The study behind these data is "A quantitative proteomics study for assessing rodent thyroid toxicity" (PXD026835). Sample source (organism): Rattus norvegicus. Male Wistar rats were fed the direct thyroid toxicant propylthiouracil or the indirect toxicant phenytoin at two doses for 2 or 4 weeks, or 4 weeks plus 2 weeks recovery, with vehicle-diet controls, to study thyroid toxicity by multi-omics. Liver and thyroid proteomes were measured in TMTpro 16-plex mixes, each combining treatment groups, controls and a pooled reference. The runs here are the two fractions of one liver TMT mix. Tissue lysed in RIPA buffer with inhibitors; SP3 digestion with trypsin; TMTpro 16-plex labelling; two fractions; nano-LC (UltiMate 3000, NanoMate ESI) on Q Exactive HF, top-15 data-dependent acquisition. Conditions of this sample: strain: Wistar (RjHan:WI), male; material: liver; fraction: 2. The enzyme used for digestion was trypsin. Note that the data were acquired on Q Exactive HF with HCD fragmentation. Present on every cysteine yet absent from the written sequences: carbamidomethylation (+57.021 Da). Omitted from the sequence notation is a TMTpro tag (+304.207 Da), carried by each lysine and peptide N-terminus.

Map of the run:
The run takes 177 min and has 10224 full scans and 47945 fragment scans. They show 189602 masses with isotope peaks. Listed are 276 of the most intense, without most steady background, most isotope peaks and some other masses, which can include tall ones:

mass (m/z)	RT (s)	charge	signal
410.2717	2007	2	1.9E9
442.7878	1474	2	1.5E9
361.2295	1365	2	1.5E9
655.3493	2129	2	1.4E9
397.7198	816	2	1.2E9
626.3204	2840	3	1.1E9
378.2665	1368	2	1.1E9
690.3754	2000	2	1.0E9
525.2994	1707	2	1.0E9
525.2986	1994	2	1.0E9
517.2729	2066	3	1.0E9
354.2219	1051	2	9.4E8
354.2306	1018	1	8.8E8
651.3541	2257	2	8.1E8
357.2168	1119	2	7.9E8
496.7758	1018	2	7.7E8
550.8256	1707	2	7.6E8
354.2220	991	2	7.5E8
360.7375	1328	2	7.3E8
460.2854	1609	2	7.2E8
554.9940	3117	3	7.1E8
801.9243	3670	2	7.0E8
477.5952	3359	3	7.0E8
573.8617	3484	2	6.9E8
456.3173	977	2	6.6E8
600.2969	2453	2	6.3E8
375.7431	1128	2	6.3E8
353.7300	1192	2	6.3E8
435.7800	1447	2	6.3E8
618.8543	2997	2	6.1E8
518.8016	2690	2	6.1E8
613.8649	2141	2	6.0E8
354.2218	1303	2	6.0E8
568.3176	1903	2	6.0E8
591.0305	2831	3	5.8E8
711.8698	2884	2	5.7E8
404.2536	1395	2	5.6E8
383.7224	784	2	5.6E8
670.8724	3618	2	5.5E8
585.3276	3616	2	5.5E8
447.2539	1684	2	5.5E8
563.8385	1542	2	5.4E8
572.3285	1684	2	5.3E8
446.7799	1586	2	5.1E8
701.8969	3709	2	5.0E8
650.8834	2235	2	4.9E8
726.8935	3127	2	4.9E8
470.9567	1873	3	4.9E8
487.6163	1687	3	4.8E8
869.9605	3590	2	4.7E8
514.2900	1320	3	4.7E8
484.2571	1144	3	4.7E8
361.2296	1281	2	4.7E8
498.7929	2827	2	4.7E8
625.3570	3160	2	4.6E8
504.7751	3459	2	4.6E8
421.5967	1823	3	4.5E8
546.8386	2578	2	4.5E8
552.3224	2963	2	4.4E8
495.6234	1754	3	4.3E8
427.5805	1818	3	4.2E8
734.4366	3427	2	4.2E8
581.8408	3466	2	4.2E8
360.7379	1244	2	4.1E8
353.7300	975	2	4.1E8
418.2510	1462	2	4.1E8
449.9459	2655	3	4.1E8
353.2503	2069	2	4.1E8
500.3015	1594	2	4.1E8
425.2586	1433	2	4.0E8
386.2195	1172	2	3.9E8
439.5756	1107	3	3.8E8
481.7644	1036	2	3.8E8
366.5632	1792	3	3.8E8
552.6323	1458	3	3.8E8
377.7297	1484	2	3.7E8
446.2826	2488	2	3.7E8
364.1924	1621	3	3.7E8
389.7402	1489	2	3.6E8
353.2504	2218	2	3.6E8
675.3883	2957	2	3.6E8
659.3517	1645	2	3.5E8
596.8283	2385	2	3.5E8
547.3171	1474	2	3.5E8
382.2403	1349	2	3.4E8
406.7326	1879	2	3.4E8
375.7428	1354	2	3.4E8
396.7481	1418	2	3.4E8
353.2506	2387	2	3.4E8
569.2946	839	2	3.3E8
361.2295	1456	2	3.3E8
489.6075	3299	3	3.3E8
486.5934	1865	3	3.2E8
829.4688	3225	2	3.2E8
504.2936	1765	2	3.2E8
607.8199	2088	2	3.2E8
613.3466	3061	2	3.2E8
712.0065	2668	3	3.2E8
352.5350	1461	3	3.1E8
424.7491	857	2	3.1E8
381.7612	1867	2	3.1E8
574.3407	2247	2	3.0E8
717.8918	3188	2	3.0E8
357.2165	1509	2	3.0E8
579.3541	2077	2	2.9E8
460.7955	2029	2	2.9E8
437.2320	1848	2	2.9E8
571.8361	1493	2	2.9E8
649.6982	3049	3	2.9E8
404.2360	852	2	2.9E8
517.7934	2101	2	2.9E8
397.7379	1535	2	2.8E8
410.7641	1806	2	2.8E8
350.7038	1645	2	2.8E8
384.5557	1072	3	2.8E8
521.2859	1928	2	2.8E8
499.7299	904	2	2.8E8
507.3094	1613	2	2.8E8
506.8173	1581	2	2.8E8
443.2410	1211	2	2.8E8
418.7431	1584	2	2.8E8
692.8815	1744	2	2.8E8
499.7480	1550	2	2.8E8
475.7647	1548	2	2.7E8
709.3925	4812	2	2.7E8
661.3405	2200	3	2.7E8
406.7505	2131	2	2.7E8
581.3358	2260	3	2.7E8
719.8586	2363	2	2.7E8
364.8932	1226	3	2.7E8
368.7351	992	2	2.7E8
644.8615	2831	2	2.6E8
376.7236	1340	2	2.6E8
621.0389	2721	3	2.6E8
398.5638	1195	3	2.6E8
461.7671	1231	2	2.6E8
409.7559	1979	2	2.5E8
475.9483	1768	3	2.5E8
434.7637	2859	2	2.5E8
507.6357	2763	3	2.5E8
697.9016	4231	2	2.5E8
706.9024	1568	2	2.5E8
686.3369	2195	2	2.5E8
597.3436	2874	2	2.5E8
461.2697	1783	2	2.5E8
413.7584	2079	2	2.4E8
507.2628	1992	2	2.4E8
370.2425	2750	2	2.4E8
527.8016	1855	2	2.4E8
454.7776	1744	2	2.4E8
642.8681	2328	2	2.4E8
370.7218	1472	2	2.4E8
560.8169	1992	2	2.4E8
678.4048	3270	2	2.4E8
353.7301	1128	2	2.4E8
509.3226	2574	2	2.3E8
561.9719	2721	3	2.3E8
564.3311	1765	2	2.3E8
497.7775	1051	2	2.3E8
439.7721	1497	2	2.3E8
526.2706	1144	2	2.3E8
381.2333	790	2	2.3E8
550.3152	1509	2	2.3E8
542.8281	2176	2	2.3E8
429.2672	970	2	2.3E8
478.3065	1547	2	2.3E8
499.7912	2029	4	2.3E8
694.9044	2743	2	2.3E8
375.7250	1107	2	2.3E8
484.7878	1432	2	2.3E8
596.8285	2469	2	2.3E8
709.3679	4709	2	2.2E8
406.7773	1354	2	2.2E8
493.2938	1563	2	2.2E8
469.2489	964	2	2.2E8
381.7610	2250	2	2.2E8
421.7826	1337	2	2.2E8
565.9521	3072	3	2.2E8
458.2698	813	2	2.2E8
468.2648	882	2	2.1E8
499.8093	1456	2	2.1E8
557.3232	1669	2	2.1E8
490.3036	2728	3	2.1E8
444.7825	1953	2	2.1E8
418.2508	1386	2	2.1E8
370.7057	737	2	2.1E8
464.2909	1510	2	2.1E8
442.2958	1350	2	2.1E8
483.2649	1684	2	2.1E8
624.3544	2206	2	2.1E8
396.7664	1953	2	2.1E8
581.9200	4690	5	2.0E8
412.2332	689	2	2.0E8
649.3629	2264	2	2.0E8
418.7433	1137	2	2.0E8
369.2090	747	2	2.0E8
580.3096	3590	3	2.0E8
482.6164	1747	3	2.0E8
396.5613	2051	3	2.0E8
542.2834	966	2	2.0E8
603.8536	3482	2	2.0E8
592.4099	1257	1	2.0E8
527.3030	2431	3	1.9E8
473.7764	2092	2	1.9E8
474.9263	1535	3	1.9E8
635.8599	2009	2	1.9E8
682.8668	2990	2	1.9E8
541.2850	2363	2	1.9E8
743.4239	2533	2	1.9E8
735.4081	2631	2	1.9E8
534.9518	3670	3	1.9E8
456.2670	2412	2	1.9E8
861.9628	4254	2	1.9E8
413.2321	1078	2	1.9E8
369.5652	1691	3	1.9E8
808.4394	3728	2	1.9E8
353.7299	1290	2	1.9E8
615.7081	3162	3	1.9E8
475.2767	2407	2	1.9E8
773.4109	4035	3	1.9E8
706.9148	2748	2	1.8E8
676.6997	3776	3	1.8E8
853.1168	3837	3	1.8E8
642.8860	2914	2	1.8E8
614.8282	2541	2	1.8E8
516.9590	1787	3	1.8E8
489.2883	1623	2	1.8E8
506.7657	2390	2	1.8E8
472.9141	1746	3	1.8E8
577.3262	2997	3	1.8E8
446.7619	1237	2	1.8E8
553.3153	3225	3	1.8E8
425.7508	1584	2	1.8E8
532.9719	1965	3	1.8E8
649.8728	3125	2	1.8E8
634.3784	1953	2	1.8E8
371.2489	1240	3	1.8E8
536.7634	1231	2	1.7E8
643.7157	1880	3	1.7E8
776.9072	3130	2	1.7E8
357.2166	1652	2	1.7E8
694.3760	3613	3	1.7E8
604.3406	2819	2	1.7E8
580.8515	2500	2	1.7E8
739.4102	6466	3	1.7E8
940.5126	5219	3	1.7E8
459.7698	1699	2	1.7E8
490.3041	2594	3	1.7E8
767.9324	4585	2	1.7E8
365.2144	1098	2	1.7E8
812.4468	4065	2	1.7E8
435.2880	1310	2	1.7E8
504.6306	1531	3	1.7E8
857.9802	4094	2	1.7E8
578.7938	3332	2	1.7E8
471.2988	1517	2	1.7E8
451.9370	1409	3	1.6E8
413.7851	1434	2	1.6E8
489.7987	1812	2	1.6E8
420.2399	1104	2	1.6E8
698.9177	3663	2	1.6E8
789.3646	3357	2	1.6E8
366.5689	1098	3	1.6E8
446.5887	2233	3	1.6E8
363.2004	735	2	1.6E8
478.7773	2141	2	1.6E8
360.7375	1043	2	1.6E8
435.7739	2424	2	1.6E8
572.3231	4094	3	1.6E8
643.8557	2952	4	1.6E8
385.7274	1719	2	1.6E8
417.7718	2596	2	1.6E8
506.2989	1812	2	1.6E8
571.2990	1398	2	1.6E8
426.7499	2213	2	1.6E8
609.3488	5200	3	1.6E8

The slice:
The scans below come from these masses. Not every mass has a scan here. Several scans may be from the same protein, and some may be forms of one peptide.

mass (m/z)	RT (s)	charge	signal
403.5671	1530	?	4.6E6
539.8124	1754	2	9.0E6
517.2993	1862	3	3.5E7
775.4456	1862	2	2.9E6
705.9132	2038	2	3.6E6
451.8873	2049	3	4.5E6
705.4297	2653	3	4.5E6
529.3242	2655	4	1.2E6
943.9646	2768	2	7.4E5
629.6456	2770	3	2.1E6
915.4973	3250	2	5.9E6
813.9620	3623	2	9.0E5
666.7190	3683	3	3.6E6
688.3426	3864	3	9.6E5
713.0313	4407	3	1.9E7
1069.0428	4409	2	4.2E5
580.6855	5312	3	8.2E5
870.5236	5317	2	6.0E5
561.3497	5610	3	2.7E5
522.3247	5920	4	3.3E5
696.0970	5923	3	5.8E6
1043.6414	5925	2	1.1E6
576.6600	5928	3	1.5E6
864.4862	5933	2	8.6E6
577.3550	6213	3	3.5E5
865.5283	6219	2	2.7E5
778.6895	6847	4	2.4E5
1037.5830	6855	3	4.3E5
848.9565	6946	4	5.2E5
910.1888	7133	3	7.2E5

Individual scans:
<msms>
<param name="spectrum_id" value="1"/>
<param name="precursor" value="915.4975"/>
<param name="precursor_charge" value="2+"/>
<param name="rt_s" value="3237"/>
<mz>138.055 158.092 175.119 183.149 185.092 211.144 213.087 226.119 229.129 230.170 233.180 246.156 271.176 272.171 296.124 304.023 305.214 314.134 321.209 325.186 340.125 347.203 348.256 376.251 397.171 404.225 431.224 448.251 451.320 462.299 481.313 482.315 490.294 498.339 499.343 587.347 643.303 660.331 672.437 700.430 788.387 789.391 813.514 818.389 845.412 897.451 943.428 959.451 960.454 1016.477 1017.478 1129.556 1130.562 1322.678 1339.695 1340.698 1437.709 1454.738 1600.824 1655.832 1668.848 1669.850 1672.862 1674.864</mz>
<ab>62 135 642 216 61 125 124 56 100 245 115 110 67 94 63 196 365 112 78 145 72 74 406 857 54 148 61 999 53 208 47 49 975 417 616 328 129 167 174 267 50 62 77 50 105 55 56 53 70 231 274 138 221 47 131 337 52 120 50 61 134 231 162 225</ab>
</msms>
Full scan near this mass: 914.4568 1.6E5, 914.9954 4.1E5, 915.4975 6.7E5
Best match: unassigned

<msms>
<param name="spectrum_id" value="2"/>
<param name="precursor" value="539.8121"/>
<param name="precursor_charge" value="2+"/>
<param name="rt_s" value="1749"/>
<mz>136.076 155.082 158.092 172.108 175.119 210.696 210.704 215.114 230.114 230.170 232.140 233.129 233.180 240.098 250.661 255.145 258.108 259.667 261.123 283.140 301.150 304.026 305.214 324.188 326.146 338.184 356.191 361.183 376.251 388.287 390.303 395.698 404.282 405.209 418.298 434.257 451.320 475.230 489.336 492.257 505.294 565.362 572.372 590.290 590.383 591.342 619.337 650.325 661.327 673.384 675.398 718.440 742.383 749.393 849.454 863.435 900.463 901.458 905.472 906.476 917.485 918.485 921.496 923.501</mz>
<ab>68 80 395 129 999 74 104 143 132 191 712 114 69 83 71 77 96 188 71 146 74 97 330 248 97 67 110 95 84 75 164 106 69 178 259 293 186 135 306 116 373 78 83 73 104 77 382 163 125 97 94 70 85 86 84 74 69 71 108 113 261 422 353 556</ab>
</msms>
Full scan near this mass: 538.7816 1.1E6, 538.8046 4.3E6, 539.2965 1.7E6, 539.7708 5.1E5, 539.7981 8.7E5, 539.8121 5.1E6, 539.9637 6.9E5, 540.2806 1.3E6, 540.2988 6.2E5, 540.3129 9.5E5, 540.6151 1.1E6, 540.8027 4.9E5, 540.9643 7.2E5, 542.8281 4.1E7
Best match: IATQEGR, confident
Annotated peaks:
| m/z | ion |
|---|---|
| 175.119 | y1 |
| 232.140 | y2 |
| 158.092 | y1-NH3 |
| 305.214 | whole tag |
| 489.336 | b2 |
| 418.298 | b1 |
| 390.303 | a1 |
| 283.140 | internal ATQ-H2O |
| 215.114 | y2-NH3 |
| 661.327 | y6 |
| 590.383 | b3 |
| 361.183 | y3 |
| 572.372 | b3-H2O |
| 301.150 | internal ATQ |
| 590.290 | y5 |
| 718.440 | b4 |

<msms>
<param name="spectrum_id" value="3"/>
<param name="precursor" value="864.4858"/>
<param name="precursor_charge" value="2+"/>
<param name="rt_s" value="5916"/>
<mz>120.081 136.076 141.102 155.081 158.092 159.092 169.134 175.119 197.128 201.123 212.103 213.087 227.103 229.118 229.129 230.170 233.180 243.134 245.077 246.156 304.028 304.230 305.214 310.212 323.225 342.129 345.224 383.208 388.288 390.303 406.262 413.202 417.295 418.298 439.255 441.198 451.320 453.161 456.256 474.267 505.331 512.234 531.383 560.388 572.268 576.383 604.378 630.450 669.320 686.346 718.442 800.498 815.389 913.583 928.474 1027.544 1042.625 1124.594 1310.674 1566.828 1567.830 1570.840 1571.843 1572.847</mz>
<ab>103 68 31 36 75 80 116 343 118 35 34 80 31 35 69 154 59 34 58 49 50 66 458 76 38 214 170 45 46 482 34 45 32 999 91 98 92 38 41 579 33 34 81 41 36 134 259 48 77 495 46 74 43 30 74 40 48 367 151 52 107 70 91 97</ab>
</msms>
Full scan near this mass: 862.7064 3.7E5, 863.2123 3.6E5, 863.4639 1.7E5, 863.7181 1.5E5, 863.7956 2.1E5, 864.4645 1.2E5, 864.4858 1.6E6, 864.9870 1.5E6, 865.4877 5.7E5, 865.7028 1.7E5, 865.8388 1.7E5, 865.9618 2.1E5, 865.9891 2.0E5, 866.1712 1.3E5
Best match: LWPVLEPDEVAR, confident
Annotated peaks:
| m/z | ion |
|---|---|
| 418.298 | b1 |
| 474.267 | y4 |
| 686.346 | y6 |
| 390.303 | a1 |
| 305.214 | whole tag |
| 1124.594 | y10 |
| 175.119 | y1 |
| 604.378 | b2 |
| 342.129 | internal EPD |
| 345.224 | y3 |
| 1310.674 | y11 |
| 576.383 | a2 |
| 197.128 | internal PV |
| 169.134 | internal PV-CO |
| 441.198 | internal PDEV |
| 439.255 | internal PVLE |
| 213.087 | internal PD |
| 159.092 | imm W |
| 669.320 | y6-NH3 |
| 310.212 | internal PVL |
| 158.092 | y1-NH3 |
| 928.474 | y8 |
| 800.498 | b4 |
| 229.129 | y2-NH3 |
| 245.077 | internal DE |
| 246.156 | y2 |
| 1042.625 | b6 |
| 383.208 | internal WPV |
| 815.389 | y7 |
| 456.256 | y4-H2O |
| 1027.544 | y9 |
| 572.268 | y5-NH3 |
| 201.123 | internal EV-CO |
| 229.118 | internal EV |
| 243.134 | internal LE |
| 512.234 | internal PDEVA |
| 227.103 | internal EP |
| 913.583 | b5 |

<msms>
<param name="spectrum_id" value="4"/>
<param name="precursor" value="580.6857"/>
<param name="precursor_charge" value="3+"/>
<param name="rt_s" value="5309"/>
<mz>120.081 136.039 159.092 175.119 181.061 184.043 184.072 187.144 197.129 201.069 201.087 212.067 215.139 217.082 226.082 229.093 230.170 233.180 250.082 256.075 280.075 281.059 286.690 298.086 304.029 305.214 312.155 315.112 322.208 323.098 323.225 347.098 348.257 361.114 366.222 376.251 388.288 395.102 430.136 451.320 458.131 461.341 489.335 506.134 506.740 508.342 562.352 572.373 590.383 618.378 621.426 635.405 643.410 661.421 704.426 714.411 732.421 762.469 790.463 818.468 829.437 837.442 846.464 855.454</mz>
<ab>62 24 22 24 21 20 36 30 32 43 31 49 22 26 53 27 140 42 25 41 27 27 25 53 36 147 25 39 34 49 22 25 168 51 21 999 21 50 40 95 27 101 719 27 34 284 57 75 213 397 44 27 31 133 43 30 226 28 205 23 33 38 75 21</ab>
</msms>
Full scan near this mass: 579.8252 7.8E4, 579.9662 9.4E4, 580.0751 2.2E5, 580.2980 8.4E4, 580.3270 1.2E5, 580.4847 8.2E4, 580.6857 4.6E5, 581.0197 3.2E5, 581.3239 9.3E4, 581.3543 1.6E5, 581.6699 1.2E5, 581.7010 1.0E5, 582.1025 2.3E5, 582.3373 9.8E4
Best match: ALTAELDTLGK, confident
Annotated peaks:
| m/z | ion |
|---|---|
| 376.251 | b1 |
| 489.335 | b2 |
| 508.342 | y2 |
| 590.383 | b3 |
| 790.463 | b5 |
| 348.257 | a1 |
| 305.214 | whole tag |
| 661.421 | b4 |
| 461.341 | a2 |
| 451.320 | y1 |
| 572.373 | b3-H2O |
| 621.426 | y3 |
| 197.129 | internal LT-H2O |
| 201.087 | internal AE |
| 643.410 | b4-H2O |
| 187.144 | internal LT-CO |
| 762.469 | a5 |
| 217.082 | internal DT |
| 215.139 | internal LT |

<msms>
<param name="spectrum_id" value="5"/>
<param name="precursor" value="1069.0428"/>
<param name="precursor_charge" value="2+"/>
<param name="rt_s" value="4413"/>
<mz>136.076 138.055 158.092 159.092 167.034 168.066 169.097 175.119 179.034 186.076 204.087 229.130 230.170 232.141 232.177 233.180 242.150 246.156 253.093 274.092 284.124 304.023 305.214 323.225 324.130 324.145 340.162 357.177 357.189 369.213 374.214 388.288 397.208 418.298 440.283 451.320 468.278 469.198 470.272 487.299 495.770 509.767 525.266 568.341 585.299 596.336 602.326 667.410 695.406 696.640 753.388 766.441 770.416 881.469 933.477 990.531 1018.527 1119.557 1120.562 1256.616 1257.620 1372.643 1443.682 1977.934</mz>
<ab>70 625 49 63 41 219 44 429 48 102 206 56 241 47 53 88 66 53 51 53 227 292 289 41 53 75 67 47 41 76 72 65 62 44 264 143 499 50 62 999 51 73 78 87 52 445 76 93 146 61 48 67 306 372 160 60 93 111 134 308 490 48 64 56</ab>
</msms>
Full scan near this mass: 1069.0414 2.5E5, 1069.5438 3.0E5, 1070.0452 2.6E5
Best match: YQVADHWYPADLQAR, confident
Annotated peaks:
| m/z | ion |
|---|---|
| 487.299 | y4 |
| 468.278 | b1 |
| 596.336 | b2 |
| 175.119 | y1 |
| 881.469 | b5 |
| 1256.616 | y10 |
| 770.416 | y7 |
| 305.214 | whole tag |
| 440.283 | a1 |
| 284.124 | internal PAD |
| 933.477 | y8 |
| 695.406 | b3 |
| 1120.562 | y9 13C |
| 1119.557 | y9 |
| 667.410 | a3 |
| 1018.527 | b6 |
| 568.341 | a2 |
| 525.266 | internal PADLQ |
| 602.326 | y5 |
| 324.145 | internal HW |
| 374.214 | y3 |
| 136.076 | imm Y |
| 766.441 | b4 |
| 242.150 | internal LQ |
| 159.092 | imm W |
| 397.208 | internal PADL |
| 470.272 | y4-NH3 |
| 990.531 | a6 |
| 229.130 | y2-NH3 |
| 246.156 | y2 |
| 324.130 | internal ADH |
| 585.299 | y5-NH3 |
| 253.093 | internal DH |
| 158.092 | y1-NH3 |
| 753.388 | y7-NH3 |
| 357.177 | internal DLQ |
| 169.097 | internal PA |
| 357.189 | y3-NH3 |

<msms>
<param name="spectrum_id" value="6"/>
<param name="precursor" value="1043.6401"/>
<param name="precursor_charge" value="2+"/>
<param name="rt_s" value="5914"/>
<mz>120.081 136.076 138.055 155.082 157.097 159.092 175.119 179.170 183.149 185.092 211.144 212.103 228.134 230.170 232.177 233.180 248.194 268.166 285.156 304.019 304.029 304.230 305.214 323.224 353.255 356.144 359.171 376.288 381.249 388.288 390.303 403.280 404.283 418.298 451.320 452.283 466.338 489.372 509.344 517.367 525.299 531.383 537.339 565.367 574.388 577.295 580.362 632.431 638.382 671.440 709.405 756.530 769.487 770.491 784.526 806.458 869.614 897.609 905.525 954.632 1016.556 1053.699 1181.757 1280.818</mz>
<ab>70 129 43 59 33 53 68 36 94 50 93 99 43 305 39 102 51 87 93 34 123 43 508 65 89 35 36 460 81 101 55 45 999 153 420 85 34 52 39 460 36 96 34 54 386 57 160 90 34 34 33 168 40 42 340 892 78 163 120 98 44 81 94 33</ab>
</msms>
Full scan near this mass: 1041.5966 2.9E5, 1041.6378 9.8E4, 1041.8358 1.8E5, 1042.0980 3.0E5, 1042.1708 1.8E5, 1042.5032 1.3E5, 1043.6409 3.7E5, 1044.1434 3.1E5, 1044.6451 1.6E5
Best match: VLGPLIGVQVPEEK, confident
Annotated peaks:
| m/z | ion |
|---|---|
| 404.283 | b1 |
| 806.458 | y4 |
| 305.214 | whole tag |
| 517.367 | b2 |
| 376.288 | a1 |
| 451.320 | y1 |
| 574.388 | b3 |
| 784.526 | b5 |
| 756.530 | a5 |
| 897.609 | b6 |
| 580.362 | y2 |
| 905.525 | y5 |
| 954.632 | b7 |
| 183.149 | internal PL-CO |
| 1181.757 | b9 |
| 211.144 | internal PL |
| 285.156 | internal GVQ |
| 268.166 | internal LGP |
| 381.249 | internal LGPL |
| 1053.699 | b8 |
| 869.614 | a6 |
| 155.082 | internal GP |
| 489.372 | a2 |
| 1016.556 | y6-NH3 |
| 228.134 | internal VQ |
| 356.144 | internal PEE |
| 671.440 | b4 |
| 709.405 | y3 |
| 1280.818 | b10 |
| 157.097 | internal GV |

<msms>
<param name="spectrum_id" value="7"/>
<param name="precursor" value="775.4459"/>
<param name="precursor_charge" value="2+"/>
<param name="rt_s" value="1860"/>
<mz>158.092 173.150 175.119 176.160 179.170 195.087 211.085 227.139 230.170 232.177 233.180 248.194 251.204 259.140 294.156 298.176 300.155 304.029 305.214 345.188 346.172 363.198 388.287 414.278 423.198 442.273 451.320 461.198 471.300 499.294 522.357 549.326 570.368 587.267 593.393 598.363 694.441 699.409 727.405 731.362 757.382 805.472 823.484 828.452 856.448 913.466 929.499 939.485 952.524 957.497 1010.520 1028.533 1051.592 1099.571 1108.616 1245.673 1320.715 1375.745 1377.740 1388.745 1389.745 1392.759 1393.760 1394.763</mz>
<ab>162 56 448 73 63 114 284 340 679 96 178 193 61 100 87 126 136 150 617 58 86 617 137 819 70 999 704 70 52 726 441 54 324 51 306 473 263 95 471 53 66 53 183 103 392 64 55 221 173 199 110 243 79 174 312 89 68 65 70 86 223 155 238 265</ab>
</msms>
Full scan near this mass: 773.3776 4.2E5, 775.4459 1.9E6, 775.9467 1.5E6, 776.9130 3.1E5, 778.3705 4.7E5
Best match: HGVEETAAK, confident
Annotated peaks:
| m/z | ion |
|---|---|
| 442.273 | b1 |
| 414.278 | a1 |
| 499.294 | b2 |
| 451.320 | y1 |
| 305.214 | whole tag |
| 598.363 | b3 |
| 727.405 | b4 |
| 522.357 | y2 |
| 856.448 | b5 |
| 570.368 | a3 |
| 1108.616 | y8 |
| 593.393 | y3 |
| 694.441 | y4 |
| 1028.533 | b7 |
| 939.485 | b6-H2O |
| 957.497 | b6 |
| 823.484 | y5 |
| 1099.571 | b8 |
| 952.524 | y6 |
| 1010.520 | b7-H2O |
| 828.452 | a5 |
| 699.409 | a4 |
| 1051.592 | y7 |
| 929.499 | a6 |
| 805.472 | y5-H2O |
| 471.300 | a2 |

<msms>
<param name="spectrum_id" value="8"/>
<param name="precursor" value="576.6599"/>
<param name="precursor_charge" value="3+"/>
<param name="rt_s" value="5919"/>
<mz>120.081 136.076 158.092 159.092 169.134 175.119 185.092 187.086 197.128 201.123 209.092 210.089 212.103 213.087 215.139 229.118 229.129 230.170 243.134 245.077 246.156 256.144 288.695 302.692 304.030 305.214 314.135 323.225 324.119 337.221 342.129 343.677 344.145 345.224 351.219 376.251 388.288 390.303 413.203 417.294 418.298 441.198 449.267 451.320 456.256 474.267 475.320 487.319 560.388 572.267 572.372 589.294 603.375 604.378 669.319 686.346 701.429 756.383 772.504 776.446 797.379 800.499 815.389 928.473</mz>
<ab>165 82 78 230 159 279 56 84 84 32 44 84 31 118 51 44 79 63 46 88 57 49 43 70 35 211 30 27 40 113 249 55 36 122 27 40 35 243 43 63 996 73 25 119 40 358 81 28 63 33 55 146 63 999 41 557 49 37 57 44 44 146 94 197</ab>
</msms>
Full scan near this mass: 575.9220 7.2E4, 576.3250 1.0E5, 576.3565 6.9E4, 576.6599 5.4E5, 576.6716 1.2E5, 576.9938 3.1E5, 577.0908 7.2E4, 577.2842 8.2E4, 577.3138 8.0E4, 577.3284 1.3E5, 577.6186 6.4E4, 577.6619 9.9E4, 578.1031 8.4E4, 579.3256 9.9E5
The same neutral mass as scan 3, at another charge and at about the same time. Shared peaks include that scan's b4, y1, y2, y3, y4, y6, y7 and y8.
Best match: LWPVLEPDEVAR, confident
Annotated peaks:
| m/z | ion |
|---|---|
| 604.378 | b2 |
| 418.298 | b1 |
| 686.346 | y6 |
| 474.267 | y4 |
| 175.119 | y1 |
| 342.129 | internal EPD |
| 390.303 | a1 |
| 159.092 | imm W |
| 305.214 | whole tag |
| 928.473 | y8 |
| 169.134 | internal PV-CO |
| 589.294 | y5 |
| 800.499 | b4 |
| 345.224 | y3 |
| 213.087 | internal PD |
| 815.389 | y7 |
| 245.077 | internal DE |
| 197.128 | internal PV |
| 229.129 | y2-NH3 |
| 158.092 | y1-NH3 |
| 441.198 | internal PDEV |
| 772.504 | a4 |
| 246.156 | y2 |
| 185.092 | internal PD-CO |
| 343.677 | y6++ |
| 215.139 | internal LE-CO |
| 701.429 | b3 |
| 243.134 | internal LE |
| 797.379 | y7-H2O |
| 229.118 | internal EV |
| 669.319 | y6-NH3 |
| 324.119 | internal EPD-H2O |
| 456.256 | y4-H2O |
| 344.145 | internal DEV |
| 572.267 | y5-NH3 |
| 201.123 | internal EV-CO |

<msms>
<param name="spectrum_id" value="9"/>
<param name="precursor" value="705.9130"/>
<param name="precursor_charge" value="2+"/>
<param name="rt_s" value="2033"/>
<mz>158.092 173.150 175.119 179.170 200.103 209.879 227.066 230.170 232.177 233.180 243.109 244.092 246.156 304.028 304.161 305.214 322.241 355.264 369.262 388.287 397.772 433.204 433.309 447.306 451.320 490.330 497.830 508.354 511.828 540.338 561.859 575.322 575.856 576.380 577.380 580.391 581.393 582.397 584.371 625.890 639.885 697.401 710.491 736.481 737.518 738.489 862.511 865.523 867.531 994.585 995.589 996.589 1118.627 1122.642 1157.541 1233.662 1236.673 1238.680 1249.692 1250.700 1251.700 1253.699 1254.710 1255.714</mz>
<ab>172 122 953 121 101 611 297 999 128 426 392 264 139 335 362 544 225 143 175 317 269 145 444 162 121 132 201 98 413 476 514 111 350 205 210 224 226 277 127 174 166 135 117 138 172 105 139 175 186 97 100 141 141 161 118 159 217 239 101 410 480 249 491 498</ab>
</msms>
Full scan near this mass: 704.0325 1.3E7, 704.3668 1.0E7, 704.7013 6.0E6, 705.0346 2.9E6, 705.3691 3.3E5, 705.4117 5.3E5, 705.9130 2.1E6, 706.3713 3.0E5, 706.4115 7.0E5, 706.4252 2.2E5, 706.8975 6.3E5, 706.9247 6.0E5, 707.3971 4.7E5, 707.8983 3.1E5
Best match: KGESPER, doubtful
Annotated peaks:
| m/z | ion |
|---|---|
| 175.119 | y1 |
| 305.214 | whole tag |
| 304.161 | y2 |
| 737.518 | b1 |
| 158.092 | y1-NH3 |
| 697.401 | p-NH3++ |

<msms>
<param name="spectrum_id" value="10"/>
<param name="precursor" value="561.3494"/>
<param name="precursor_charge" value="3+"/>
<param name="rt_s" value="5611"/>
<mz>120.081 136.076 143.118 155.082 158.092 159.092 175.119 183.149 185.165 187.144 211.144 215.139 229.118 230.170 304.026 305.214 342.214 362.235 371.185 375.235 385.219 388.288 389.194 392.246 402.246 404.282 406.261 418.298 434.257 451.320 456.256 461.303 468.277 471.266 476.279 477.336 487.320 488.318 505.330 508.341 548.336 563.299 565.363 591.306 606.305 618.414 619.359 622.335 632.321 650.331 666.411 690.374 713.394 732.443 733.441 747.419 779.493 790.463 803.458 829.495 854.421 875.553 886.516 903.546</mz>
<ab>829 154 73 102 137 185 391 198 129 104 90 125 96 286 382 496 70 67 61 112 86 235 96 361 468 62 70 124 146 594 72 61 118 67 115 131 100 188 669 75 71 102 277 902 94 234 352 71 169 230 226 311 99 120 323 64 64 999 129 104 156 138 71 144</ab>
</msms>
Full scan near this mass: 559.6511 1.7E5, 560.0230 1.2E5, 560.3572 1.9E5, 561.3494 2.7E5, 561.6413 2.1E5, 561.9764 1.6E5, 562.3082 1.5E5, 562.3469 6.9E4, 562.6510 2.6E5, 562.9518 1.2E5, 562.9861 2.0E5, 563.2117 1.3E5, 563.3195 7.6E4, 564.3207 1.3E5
Best match: SLIDGILTNK, confident
Annotated peaks:
| m/z | ion |
|---|---|
| 790.463 | b5 |
| 505.330 | b2 |
| 451.320 | y1 |
| 305.214 | whole tag |
| 392.246 | b1 |
| 733.441 | b4 |
| 565.363 | y2 |
| 618.414 | b3 |
| 666.411 | y3 |
| 903.546 | b6 |
| 875.553 | y5-NH3 |
| 477.336 | a2 |
| 487.320 | b2-H2O |
| 548.336 | y2-NH3 |
| 779.493 | y4 |
Probably co-isolated: EESFGPIMIISR/3 at m/z 561.64, with y1 175.119, y3 375.235, y4 488.318, b2 563.299, y5 619.359, b3 650.331, y6 732.443, y7 829.495, b5 854.421, y8 886.516

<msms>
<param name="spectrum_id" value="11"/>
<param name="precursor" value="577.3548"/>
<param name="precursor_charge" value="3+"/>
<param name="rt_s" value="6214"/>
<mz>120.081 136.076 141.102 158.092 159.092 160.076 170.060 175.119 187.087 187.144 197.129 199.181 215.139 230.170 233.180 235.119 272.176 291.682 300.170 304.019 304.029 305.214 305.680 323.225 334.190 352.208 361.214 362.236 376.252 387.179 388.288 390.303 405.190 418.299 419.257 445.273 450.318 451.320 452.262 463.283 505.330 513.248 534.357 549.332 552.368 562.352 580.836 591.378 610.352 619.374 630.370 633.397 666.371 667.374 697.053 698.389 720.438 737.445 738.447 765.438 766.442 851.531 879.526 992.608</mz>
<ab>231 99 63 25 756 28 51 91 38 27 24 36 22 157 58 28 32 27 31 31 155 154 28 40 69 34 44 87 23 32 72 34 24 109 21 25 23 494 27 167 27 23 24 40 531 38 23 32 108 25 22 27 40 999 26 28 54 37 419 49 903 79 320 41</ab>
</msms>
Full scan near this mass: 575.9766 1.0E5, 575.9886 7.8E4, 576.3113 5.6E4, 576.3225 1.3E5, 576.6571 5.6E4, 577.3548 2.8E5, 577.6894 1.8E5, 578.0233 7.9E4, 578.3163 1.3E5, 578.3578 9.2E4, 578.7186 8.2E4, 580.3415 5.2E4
Best match: GTFGVLLWTK, confident
Annotated peaks:
| m/z | ion |
|---|---|
| 667.374 | b4 |
| 766.442 | b5 |
| 159.092 | imm W |
| 552.368 | y2 |
| 451.320 | y1 |
| 738.447 | y3 |
| 879.526 | b6 |
| 120.081 | imm F |
| 463.283 | b2 |
| 305.214 | whole tag |
| 610.352 | b3 |
| 362.236 | b1 |
| 851.531 | y4 |
| 720.438 | y3-H2O |
| 361.214 | y3-NH3++ |
| 992.608 | b7 |
| 272.176 | internal LW-CO |
| 300.170 | internal LW |
| 445.273 | b2-H2O |
| 534.357 | y2-H2O |

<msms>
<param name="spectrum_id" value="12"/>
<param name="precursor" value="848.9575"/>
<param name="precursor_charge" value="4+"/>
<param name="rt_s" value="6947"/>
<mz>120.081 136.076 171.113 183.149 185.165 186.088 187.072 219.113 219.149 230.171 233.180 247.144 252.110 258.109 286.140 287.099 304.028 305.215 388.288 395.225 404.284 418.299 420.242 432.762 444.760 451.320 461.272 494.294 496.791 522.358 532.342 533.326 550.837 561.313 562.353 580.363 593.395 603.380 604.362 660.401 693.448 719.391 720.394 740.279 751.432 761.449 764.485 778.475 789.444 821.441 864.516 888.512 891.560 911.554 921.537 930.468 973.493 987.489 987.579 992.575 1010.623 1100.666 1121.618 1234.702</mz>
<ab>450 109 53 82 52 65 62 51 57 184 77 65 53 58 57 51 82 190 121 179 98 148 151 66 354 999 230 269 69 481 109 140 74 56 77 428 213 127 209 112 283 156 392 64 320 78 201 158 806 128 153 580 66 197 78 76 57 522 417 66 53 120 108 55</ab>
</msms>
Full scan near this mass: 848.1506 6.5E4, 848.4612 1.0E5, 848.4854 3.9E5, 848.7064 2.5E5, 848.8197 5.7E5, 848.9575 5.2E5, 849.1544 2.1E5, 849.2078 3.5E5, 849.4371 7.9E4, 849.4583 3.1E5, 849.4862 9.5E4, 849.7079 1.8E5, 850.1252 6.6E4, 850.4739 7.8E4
Best match: VEAFLGAELCQEAHNPIMSVLGQAAK as its M+1 isotope, confident
Annotated peaks:
| m/z | ion |
|---|---|
| 451.320 | y1 |
| 987.489 | b15++ |
| 522.358 | y2 |
| 120.081 | imm F |
| 751.432 | b4 |
| 593.395 | y3 |
| 604.362 | b3 |
| 305.215 | whole tag |
| 778.475 | y5 |
| 864.516 | b5 |
| 533.326 | b2 |
| 1121.618 | b8 |
| 404.284 | b1 |
| 921.537 | b6 |
| 761.449 | y5-NH3 |
| 930.468 | b14++ |
| 992.575 | b7 |
| 891.560 | y6 |
| 258.109 | internal GAE |
| 1234.702 | b9 |

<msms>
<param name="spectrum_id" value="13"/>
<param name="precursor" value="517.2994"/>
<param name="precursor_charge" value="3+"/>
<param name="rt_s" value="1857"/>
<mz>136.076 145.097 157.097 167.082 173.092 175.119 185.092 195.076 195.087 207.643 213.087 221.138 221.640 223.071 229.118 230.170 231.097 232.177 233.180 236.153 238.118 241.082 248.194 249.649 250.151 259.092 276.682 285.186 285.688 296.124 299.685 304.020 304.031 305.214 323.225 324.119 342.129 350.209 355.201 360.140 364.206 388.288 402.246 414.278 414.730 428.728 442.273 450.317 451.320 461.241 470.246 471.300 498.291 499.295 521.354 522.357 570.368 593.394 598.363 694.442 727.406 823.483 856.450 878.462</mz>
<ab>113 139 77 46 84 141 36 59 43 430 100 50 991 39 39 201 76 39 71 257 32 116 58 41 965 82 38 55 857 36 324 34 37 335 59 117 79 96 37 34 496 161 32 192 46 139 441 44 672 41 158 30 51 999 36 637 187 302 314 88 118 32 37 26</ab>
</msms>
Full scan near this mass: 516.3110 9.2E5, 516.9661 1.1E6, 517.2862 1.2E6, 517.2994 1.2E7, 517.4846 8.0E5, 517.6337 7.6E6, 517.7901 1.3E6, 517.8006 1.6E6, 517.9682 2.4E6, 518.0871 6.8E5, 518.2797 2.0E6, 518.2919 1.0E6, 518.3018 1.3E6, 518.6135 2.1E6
Same neutral mass as scan 7, at another charge and at about the same time. Recurring here: that scan's b3, b4, b5, y1, y2, y3, y4 and y5.
Best match: HGVEETAAK, confident
Annotated peaks:
| m/z | ion |
|---|---|
| 499.295 | b2 |
| 221.640 | b1++ |
| 250.151 | b2++ |
| 451.320 | y1 |
| 522.357 | y2 |
| 364.206 | b4++ |
| 442.273 | b1 |
| 305.214 | whole tag |
| 299.685 | b3++ |
| 598.363 | b3 |
| 593.394 | y3 |
| 414.278 | a1 |
| 570.368 | a3 |
| 470.246 | b6-H2O++ |
| 145.097 | internal TA-CO |
| 428.728 | b5++ |
| 727.406 | b4 |
| 241.082 | internal EE-H2O |
| 213.087 | internal ET-H2O |
| 694.442 | y4 |
| 173.092 | internal TA |
| 259.092 | internal EE |
| 342.129 | internal EET-H2O |
| 157.097 | internal GV |
| 231.097 | internal ET |
| 229.118 | internal VE |
| 355.201 | b4-H2O++ |
| 856.450 | b5 |
| 360.140 | internal EET |
| 823.483 | y5 |
| 471.300 | a2 |

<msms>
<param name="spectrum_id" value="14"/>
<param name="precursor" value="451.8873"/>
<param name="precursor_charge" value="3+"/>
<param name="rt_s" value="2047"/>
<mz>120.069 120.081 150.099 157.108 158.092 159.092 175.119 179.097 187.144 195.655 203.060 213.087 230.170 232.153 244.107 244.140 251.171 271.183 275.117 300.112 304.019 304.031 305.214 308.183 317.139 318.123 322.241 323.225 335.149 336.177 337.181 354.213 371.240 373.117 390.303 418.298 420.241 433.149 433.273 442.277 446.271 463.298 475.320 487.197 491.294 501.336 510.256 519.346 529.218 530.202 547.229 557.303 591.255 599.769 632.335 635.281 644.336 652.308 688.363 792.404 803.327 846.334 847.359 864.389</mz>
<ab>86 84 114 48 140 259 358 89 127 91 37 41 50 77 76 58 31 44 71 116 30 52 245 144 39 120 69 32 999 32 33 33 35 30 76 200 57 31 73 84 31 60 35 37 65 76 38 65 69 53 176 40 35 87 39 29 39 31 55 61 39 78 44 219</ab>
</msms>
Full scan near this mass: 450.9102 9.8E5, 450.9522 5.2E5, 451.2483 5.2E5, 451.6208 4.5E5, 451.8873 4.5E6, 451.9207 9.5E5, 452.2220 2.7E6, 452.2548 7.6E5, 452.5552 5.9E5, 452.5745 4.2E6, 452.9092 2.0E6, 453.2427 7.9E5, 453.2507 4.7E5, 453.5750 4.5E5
Best match: WCRPDCR, fairly confident
Annotated peaks:
| m/z | ion |
|---|---|
| 335.149 | y2 |
| 175.119 | y1 |
| 159.092 | imm W |
| 305.214 | whole tag |
| 547.229 | y4 |
| 158.092 | y1-NH3 |
| 318.123 | y2-NH3 |
| 846.334 | y6-NH3 |
| 529.218 | y4-H2O |
| 491.294 | b1 |
| 463.298 | a1 |
| 530.202 | y4-NH3 |
| 157.108 | y1-H2O |
| 213.087 | internal PD |
| 317.139 | y2-H2O |
| 510.256 | b5++ |
| 433.149 | y3-NH3 |
| 373.117 | internal PDC |

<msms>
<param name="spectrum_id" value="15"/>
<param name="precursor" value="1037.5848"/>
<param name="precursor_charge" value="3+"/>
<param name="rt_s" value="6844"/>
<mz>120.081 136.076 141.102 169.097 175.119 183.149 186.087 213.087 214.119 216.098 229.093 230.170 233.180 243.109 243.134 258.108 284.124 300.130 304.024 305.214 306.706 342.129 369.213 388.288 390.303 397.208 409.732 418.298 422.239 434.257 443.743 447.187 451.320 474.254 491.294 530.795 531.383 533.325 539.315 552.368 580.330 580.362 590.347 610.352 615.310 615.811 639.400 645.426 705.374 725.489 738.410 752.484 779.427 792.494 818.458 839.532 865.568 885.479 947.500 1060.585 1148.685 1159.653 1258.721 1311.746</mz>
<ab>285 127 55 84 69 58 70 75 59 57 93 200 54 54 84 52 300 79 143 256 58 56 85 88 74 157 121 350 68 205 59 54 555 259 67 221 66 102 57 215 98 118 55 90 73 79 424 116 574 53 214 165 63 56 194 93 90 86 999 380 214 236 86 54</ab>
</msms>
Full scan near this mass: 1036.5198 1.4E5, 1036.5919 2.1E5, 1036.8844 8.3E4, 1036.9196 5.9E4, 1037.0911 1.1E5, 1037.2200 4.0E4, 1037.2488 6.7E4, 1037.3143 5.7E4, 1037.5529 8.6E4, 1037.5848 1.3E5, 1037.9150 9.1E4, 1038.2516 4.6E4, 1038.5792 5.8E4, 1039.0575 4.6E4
Best match: EVGDIEIVVNNAGAIYPADLLSTK as its M+1 isotope, confident
Annotated peaks:
| m/z | ion |
|---|---|
| 947.500 | b6 |
| 705.374 | b4 |
| 451.320 | y1 |
| 639.400 | y3 |
| 1060.585 | b7 |
| 284.124 | internal PAD |
| 305.214 | whole tag |
| 1159.653 | b8 |
| 552.368 | y2 |
| 1148.685 | y8 |
| 434.257 | b1 |
| 818.458 | b5 |
| 752.484 | y4 |
| 397.208 | internal PADL |
| 136.076 | imm Y |
| 533.325 | b2 |
| 229.093 | internal NN |
| 865.568 | y5 |
| 1258.721 | b9 |
| 169.097 | internal PA |
| 243.134 | internal IE |
| 300.130 | internal NNA |
| 186.087 | internal NA |
| 214.119 | internal VN |
| 590.347 | b3 |
| 141.102 | internal PA-CO |
| 243.109 | internal NAG |
| 1311.746 | y9 |
| 447.187 | internal YPAD |

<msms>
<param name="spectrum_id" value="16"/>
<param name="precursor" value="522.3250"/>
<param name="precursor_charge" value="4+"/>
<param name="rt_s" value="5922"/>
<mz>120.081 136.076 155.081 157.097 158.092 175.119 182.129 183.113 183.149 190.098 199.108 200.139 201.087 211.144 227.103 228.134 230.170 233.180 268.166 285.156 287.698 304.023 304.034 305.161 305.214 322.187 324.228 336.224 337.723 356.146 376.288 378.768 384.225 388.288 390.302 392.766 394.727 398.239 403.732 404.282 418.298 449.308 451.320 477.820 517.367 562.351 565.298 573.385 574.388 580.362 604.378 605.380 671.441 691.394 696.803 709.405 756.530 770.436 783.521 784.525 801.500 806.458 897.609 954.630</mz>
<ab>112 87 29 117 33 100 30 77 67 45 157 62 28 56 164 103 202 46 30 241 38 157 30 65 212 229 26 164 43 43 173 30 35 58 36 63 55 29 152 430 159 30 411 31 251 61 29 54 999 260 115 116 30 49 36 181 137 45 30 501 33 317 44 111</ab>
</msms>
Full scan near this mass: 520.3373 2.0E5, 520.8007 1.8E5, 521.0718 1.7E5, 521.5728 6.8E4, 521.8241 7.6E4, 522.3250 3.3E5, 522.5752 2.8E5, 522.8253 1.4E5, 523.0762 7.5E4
The same neutral mass as scan 6, in a different charge state and at about the same time. The peaks in common include that scan's b4, b5, b6, b7, y1, y2, y3 and y4.
Best match: VLGPLIGVQVPEEK, confident
Annotated peaks:
| m/z | ion |
|---|---|
| 574.388 | b3 |
| 784.525 | b5 |
| 404.282 | b1 |
| 451.320 | y1 |
| 806.458 | y4 |
| 580.362 | y2 |
| 517.367 | b2 |
| 285.156 | internal GVQ |
| 305.214 | whole tag |
| 709.405 | y3 |
| 376.288 | a1 |
| 227.103 | internal PE |
| 199.108 | internal PE-CO |
| 403.732 | y4++ |
| 756.530 | a5 |
| 157.097 | internal GV |
| 954.630 | b7 |
| 228.134 | internal VQ |
| 183.149 | internal PL-CO |
| 200.139 | internal VQ-CO |
| 562.351 | y2-H2O |
| 211.144 | internal PL |
| 394.727 | y4-H2O++ |
| 691.394 | y3-H2O |
| 897.609 | b6 |
| 356.146 | internal PEE |
| 384.225 | internal GVQV |
| 268.166 | internal LGP |
| 671.441 | b4 |
| 155.081 | internal GP |
| 398.239 | internal IGVQ |
| 324.228 | internal PLI |

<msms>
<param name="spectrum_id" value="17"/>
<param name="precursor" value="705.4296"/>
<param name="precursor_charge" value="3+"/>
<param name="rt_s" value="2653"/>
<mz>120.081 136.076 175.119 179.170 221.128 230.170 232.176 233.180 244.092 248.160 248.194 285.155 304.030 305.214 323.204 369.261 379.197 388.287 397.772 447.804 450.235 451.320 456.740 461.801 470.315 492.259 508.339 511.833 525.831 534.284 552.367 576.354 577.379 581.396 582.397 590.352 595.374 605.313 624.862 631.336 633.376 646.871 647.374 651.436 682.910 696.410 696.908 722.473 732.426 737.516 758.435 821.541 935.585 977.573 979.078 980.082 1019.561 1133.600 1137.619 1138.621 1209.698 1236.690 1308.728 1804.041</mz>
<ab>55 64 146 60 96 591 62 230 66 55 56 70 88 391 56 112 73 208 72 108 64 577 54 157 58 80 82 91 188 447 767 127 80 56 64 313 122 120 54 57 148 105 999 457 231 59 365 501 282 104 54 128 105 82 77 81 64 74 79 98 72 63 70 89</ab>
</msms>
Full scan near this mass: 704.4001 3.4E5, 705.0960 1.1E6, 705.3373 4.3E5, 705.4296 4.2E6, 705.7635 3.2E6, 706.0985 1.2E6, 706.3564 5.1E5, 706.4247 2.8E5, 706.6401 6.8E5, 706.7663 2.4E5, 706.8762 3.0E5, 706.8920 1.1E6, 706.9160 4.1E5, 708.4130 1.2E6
Best match: KGQQENVAVTK, confident
Annotated peaks:
| m/z | ion |
|---|---|
| 647.374 | b6++ |
| 552.367 | y2 |
| 451.320 | y1 |
| 722.473 | y4 |
| 651.436 | y3 |
| 305.214 | whole tag |
| 696.908 | b7++ |
| 590.352 | b5++ |
| 732.426 | b8++ |
| 525.831 | b4++ |
| 461.801 | b3++ |
| 821.541 | y5 |
| 369.261 | b1++ |
| 935.585 | y6 |
| 737.516 | b1 |
| 397.772 | b2++ |
| 285.155 | internal NVA |
| 244.092 | internal EN |

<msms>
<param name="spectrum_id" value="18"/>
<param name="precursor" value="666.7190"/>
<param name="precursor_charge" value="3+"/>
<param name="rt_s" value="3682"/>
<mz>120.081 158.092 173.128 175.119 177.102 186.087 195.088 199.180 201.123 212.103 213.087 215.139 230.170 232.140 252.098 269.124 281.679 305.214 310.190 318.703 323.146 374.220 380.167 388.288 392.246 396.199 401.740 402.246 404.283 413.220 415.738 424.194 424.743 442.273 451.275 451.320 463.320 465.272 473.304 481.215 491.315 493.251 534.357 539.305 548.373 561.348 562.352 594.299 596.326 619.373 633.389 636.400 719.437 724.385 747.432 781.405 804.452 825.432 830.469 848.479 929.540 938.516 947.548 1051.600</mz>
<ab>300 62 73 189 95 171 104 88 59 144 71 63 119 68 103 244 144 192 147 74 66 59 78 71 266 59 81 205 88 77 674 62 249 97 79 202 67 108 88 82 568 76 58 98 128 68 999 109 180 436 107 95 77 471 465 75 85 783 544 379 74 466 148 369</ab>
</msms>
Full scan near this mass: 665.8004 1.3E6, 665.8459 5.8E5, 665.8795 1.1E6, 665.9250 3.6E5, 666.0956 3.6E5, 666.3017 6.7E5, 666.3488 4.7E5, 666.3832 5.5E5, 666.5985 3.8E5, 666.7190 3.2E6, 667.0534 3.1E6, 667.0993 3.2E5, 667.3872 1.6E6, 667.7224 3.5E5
Best match: SVAGQTVLITGAGHGIGR, confident
Annotated peaks:
| m/z | ion |
|---|---|
| 562.352 | b3 |
| 825.432 | y9 |
| 491.315 | b2 |
| 830.469 | b6-H2O |
| 724.385 | y8 |
| 938.516 | y10 |
| 747.432 | b5 |
| 619.373 | b4 |
| 848.479 | b6 |
| 1051.600 | y11 |
| 392.246 | b1 |
| 402.246 | y4 |
| 305.214 | whole tag |
| 175.119 | y1 |
| 596.326 | y6 |
| 186.087 | internal GQ |
| 947.548 | b7 |
| 195.088 | internal GH |
| 539.305 | y5 |
| 473.304 | b2-H2O |
| 413.220 | y9++ |
| 719.437 | a5 |
| 929.540 | b7-H2O |
| 173.128 | internal TV-CO |
| 232.140 | y2 |
| 463.320 | a2 |
| 323.146 | internal GAGH |
| 215.139 | internal IT |
| 158.092 | y1-NH3 |
| 201.123 | internal TV |
| 534.357 | a3 |

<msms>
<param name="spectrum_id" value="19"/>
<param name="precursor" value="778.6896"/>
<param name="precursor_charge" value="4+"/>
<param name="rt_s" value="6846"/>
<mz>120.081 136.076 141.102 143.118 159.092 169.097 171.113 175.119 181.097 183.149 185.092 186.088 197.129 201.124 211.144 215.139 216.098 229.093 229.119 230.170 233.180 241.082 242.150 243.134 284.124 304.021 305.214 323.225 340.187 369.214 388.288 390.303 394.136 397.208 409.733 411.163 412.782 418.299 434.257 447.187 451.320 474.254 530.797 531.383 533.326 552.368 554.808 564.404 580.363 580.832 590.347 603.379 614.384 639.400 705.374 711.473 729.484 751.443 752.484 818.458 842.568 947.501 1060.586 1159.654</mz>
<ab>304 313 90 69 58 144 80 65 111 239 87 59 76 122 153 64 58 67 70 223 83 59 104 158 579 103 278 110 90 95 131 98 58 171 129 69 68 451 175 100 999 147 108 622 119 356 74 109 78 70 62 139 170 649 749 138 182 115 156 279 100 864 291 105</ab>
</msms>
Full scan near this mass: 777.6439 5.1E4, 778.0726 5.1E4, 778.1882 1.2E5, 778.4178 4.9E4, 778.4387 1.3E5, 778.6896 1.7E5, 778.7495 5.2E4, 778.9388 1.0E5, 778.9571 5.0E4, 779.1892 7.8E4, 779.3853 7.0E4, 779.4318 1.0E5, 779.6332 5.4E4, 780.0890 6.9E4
Best match: EVGDIEIVVNNAGAIYPADLLSTK as its M+2 isotope, confident
Annotated peaks:
| m/z | ion |
|---|---|
| 451.320 | y1 |
| 947.501 | b6 |
| 705.374 | b4 |
| 639.400 | y3 |
| 284.124 | internal PAD |
| 552.368 | y2 |
| 136.076 | imm Y |
| 1060.586 | b7 |
| 818.458 | b5 |
| 305.214 | whole tag |
| 434.257 | b1 |
| 397.208 | internal PADL |
| 243.134 | internal IE |
| 752.484 | y4 |
| 169.097 | internal PA |
| 201.124 | internal LS |
| 533.326 | b2 |
| 1159.654 | b8 |
| 242.150 | internal GAI |
| 447.187 | internal YPAD |
| 141.102 | internal PA-CO |
| 229.119 | internal DI |
| 229.093 | internal NN |
| 215.139 | internal IE-CO |
| 590.347 | b3 |
| 186.088 | internal NA |

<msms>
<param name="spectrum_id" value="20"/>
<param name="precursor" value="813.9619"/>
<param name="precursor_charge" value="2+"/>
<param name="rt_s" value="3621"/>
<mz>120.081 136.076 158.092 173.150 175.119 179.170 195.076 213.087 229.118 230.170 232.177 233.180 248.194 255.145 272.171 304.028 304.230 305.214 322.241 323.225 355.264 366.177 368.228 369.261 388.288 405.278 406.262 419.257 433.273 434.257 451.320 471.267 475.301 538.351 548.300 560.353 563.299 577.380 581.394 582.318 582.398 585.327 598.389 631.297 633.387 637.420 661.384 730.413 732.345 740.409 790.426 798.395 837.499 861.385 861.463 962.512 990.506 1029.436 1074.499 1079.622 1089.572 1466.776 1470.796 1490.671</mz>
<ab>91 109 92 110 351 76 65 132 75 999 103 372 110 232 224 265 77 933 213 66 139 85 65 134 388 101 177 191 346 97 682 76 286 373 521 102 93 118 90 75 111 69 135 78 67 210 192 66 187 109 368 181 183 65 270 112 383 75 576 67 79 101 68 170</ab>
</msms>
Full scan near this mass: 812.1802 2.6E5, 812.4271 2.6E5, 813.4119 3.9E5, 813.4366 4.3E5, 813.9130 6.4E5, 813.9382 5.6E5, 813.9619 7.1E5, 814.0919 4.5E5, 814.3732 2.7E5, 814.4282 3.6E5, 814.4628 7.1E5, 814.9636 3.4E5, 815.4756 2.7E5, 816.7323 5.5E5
Best match: QDLEAEVSK, confident
Annotated peaks:
| m/z | ion |
|---|---|
| 305.214 | whole tag |
| 451.320 | y1 |
| 548.300 | b2 |
| 990.506 | b6 |
| 538.351 | y2 |
| 790.426 | b4 |
| 433.273 | b1 |
| 861.463 | b5 |
| 637.420 | y3 |
| 661.384 | b3 |
| 419.257 | y5++ |
| 837.499 | y5 |
| 962.512 | a6 |
| 405.278 | a1 |
| 1089.572 | b7 |
| 633.387 | a3 |
| 1079.622 | y7 |

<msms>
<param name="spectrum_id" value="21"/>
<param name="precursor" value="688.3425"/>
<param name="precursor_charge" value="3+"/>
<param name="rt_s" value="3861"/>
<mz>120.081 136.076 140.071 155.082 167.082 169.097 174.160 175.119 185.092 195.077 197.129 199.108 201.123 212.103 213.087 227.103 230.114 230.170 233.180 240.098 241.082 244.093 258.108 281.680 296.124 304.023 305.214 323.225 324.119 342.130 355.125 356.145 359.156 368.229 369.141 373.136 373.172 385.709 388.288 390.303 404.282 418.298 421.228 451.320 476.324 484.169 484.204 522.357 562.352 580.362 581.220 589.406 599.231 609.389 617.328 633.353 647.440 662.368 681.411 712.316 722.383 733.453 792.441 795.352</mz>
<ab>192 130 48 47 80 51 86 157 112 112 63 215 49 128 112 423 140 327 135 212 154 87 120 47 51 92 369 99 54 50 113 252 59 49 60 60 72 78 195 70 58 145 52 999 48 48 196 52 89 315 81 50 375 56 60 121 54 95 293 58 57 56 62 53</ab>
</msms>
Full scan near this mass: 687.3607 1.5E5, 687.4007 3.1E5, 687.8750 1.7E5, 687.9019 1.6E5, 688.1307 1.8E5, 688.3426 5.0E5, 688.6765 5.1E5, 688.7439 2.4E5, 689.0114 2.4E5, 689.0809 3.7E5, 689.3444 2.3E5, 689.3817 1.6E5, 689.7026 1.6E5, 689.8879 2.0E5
Best match: LCECSFNDPNAK, doubtful
Annotated peaks:
| m/z | ion |
|---|---|
| 451.320 | y1 |
| 305.214 | whole tag |
| 120.081 | imm F |
| 418.298 | b1 |
| 390.303 | a1 |
| 733.453 | y4 |
| 522.357 | y2 |

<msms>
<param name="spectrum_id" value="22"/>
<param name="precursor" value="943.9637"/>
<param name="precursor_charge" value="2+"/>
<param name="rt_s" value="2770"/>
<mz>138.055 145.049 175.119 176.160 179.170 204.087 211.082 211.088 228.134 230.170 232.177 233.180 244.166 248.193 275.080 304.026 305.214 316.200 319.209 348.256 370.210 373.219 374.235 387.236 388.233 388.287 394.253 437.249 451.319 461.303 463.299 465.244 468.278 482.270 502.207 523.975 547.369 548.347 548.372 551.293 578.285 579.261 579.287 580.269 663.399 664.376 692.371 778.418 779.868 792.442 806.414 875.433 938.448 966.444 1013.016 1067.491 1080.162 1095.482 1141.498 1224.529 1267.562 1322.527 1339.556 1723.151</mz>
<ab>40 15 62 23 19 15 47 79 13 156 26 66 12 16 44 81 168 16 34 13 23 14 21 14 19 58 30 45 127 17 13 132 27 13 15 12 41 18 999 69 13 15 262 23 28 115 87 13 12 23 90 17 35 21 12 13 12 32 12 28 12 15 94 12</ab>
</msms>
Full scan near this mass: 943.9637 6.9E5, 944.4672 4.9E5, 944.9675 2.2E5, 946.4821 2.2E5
Best match: CNINCEEDPK, confident
Annotated peaks:
| m/z | ion |
|---|---|
| 548.372 | y2 |
| 579.287 | b2 |
| 305.214 | whole tag |
| 465.244 | b1 |
| 451.319 | y1 |
| 664.376 | a3 |
| 1339.556 | b8 |
| 806.414 | b4 |
| 692.371 | b3 |
| 551.293 | a2 |
| 437.249 | a1 |
| 275.080 | internal NC |
| 938.448 | a5 |
| 1095.482 | b6 |
| 1224.529 | b7 |
| 663.399 | y3 |
| 792.442 | y4 |
| 966.444 | b5 |
| 502.207 | internal NINC |
| 1322.527 | b8-NH3 |
| 1067.491 | a6 |
| 778.418 | a4 |
| 228.134 | internal NI |

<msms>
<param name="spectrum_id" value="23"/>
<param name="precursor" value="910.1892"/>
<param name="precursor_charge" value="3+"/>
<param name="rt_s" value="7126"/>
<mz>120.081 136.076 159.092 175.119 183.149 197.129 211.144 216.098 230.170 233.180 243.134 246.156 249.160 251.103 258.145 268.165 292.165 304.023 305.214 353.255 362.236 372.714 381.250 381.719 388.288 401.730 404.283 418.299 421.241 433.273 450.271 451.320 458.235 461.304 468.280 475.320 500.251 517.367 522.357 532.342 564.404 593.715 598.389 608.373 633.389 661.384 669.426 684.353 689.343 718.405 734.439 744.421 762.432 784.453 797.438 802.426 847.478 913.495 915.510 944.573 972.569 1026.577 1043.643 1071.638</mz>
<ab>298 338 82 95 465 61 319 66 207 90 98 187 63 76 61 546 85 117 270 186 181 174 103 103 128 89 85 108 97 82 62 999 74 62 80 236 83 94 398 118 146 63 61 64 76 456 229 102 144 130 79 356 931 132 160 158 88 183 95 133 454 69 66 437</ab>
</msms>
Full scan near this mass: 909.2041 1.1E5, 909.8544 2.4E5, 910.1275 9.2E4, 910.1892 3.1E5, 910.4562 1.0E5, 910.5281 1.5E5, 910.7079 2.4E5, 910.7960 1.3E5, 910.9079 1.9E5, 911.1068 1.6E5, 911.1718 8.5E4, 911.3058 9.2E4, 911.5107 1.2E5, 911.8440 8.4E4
Best match: GIGETPIVPLGISYIEDFAK as its M+1 isotope, confident
Annotated peaks:
| m/z | ion |
|---|---|
| 451.320 | y1 |
| 762.432 | b5 |
| 268.165 | internal PLG |
| 183.149 | internal PI-CO |
| 661.384 | b4 |
| 972.569 | b7 |
| 1071.638 | b8 |
| 522.357 | y2 |
| 744.421 | b5-H2O |
| 136.076 | imm Y |
| 211.144 | internal PI |
| 120.081 | imm F |
| 305.214 | whole tag |
| 475.320 | b2 |
| 669.426 | y3 |
| 913.495 | y5 |
| 362.236 | b1 |
| 944.573 | a7 |
| 784.453 | y4 |
| 532.342 | b3 |
| 381.250 | internal PLGI |
| 243.134 | internal IE |
| 468.280 | internal PLGIS |
| 734.439 | a5 |
| 633.389 | a4 |
| 251.103 | internal SY |
| 1026.577 | y6 |
| 1043.643 | a8 |
| 197.129 | internal VP |
| 258.145 | internal GIS |

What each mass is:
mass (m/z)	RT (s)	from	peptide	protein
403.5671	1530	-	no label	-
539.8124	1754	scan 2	IATQEGR	Slco1a1
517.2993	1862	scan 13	HGVEETAAK	Hsd17b13
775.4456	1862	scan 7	HGVEETAAK	Hsd17b13
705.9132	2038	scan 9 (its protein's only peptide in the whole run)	KGESPER (only a guess)	Lamina-associated polypeptide 2 alpha C-terminal domain-containing protein (A0ABK0M5Q1), if the peptide is right (rests on one peptide)
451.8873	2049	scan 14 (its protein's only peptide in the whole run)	WCRPDCR	Krtap1-1 (or a close relative), a contaminant (rests on one peptide)
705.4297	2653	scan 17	KGQQENVAVTK	Slco1a1
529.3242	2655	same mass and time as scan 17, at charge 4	KGQQENVAVTK	Slco1a1
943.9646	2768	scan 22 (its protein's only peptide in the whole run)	CNINCEEDPK	Naga (rests on one peptide)
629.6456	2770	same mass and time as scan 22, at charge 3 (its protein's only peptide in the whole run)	CNINCEEDPK	Naga (rests on one peptide)
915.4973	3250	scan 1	no label	-
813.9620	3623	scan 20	QDLEAEVSK	Diaph1
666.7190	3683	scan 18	SVAGQTVLITGAGHGIGR	Hsd17b13
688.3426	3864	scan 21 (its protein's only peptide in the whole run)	LCECSFNDPNAK (only a guess)	Zfr, if the peptide is right (rests on one peptide)
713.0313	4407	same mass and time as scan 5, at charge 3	YQVADHWYPADLQAR	Gstt2
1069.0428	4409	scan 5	YQVADHWYPADLQAR	Gstt2
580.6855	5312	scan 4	ALTAELDTLGK	Hsd17b13
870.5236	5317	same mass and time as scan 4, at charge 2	ALTAELDTLGK	Hsd17b13
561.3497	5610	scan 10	SLIDGILTNK	Hsd17b13
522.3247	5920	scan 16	VLGPLIGVQVPEEK	Gstt2
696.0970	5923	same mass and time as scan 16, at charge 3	VLGPLIGVQVPEEK	Gstt2
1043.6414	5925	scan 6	VLGPLIGVQVPEEK	Gstt2
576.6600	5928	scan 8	LWPVLEPDEVAR	Hsd17b13
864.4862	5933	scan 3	LWPVLEPDEVAR	Hsd17b13
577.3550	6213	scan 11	GTFGVLLWTK	Gstt2
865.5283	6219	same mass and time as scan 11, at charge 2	GTFGVLLWTK	Gstt2
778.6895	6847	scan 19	EVGDIEIVVNNAGAIYPADLLSTK as its M+2 isotope	Hsd17b13
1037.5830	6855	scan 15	EVGDIEIVVNNAGAIYPADLLSTK as its M+1 isotope	Hsd17b13
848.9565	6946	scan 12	VEAFLGAELCQEAHNPIMSVLGQAAK as its M+1 isotope	Gstt2
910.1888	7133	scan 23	GIGETPIVPLGISYIEDFAK as its M+1 isotope	Slco1a1

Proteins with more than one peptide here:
- Scans 2, 17 and 23: 3 peptides of Solute carrier organic anion transporter family member 1A1 (Slco1a1, P46720). These scans cover residues 8-14, 169-188 and 273-283 of its 670 residues.
- Scans 3, 4, 7, 8, 10, 13, 15, 18 and 19: 6 peptides of 17-beta-hydroxysteroid dehydrogenase 13 (Hsd17b13, Q5M875). These scans cover residues 33-50, 71-79, 110-133, 198-208 and 233-254 of its 300 residues.
- Scans 5, 6, 11, 12 and 16: 4 peptides of Glutathione S-transferase theta-2 (Gstt2, P30713). These scans cover residues 78-92, 108-131 and 197-222 of its 244 residues.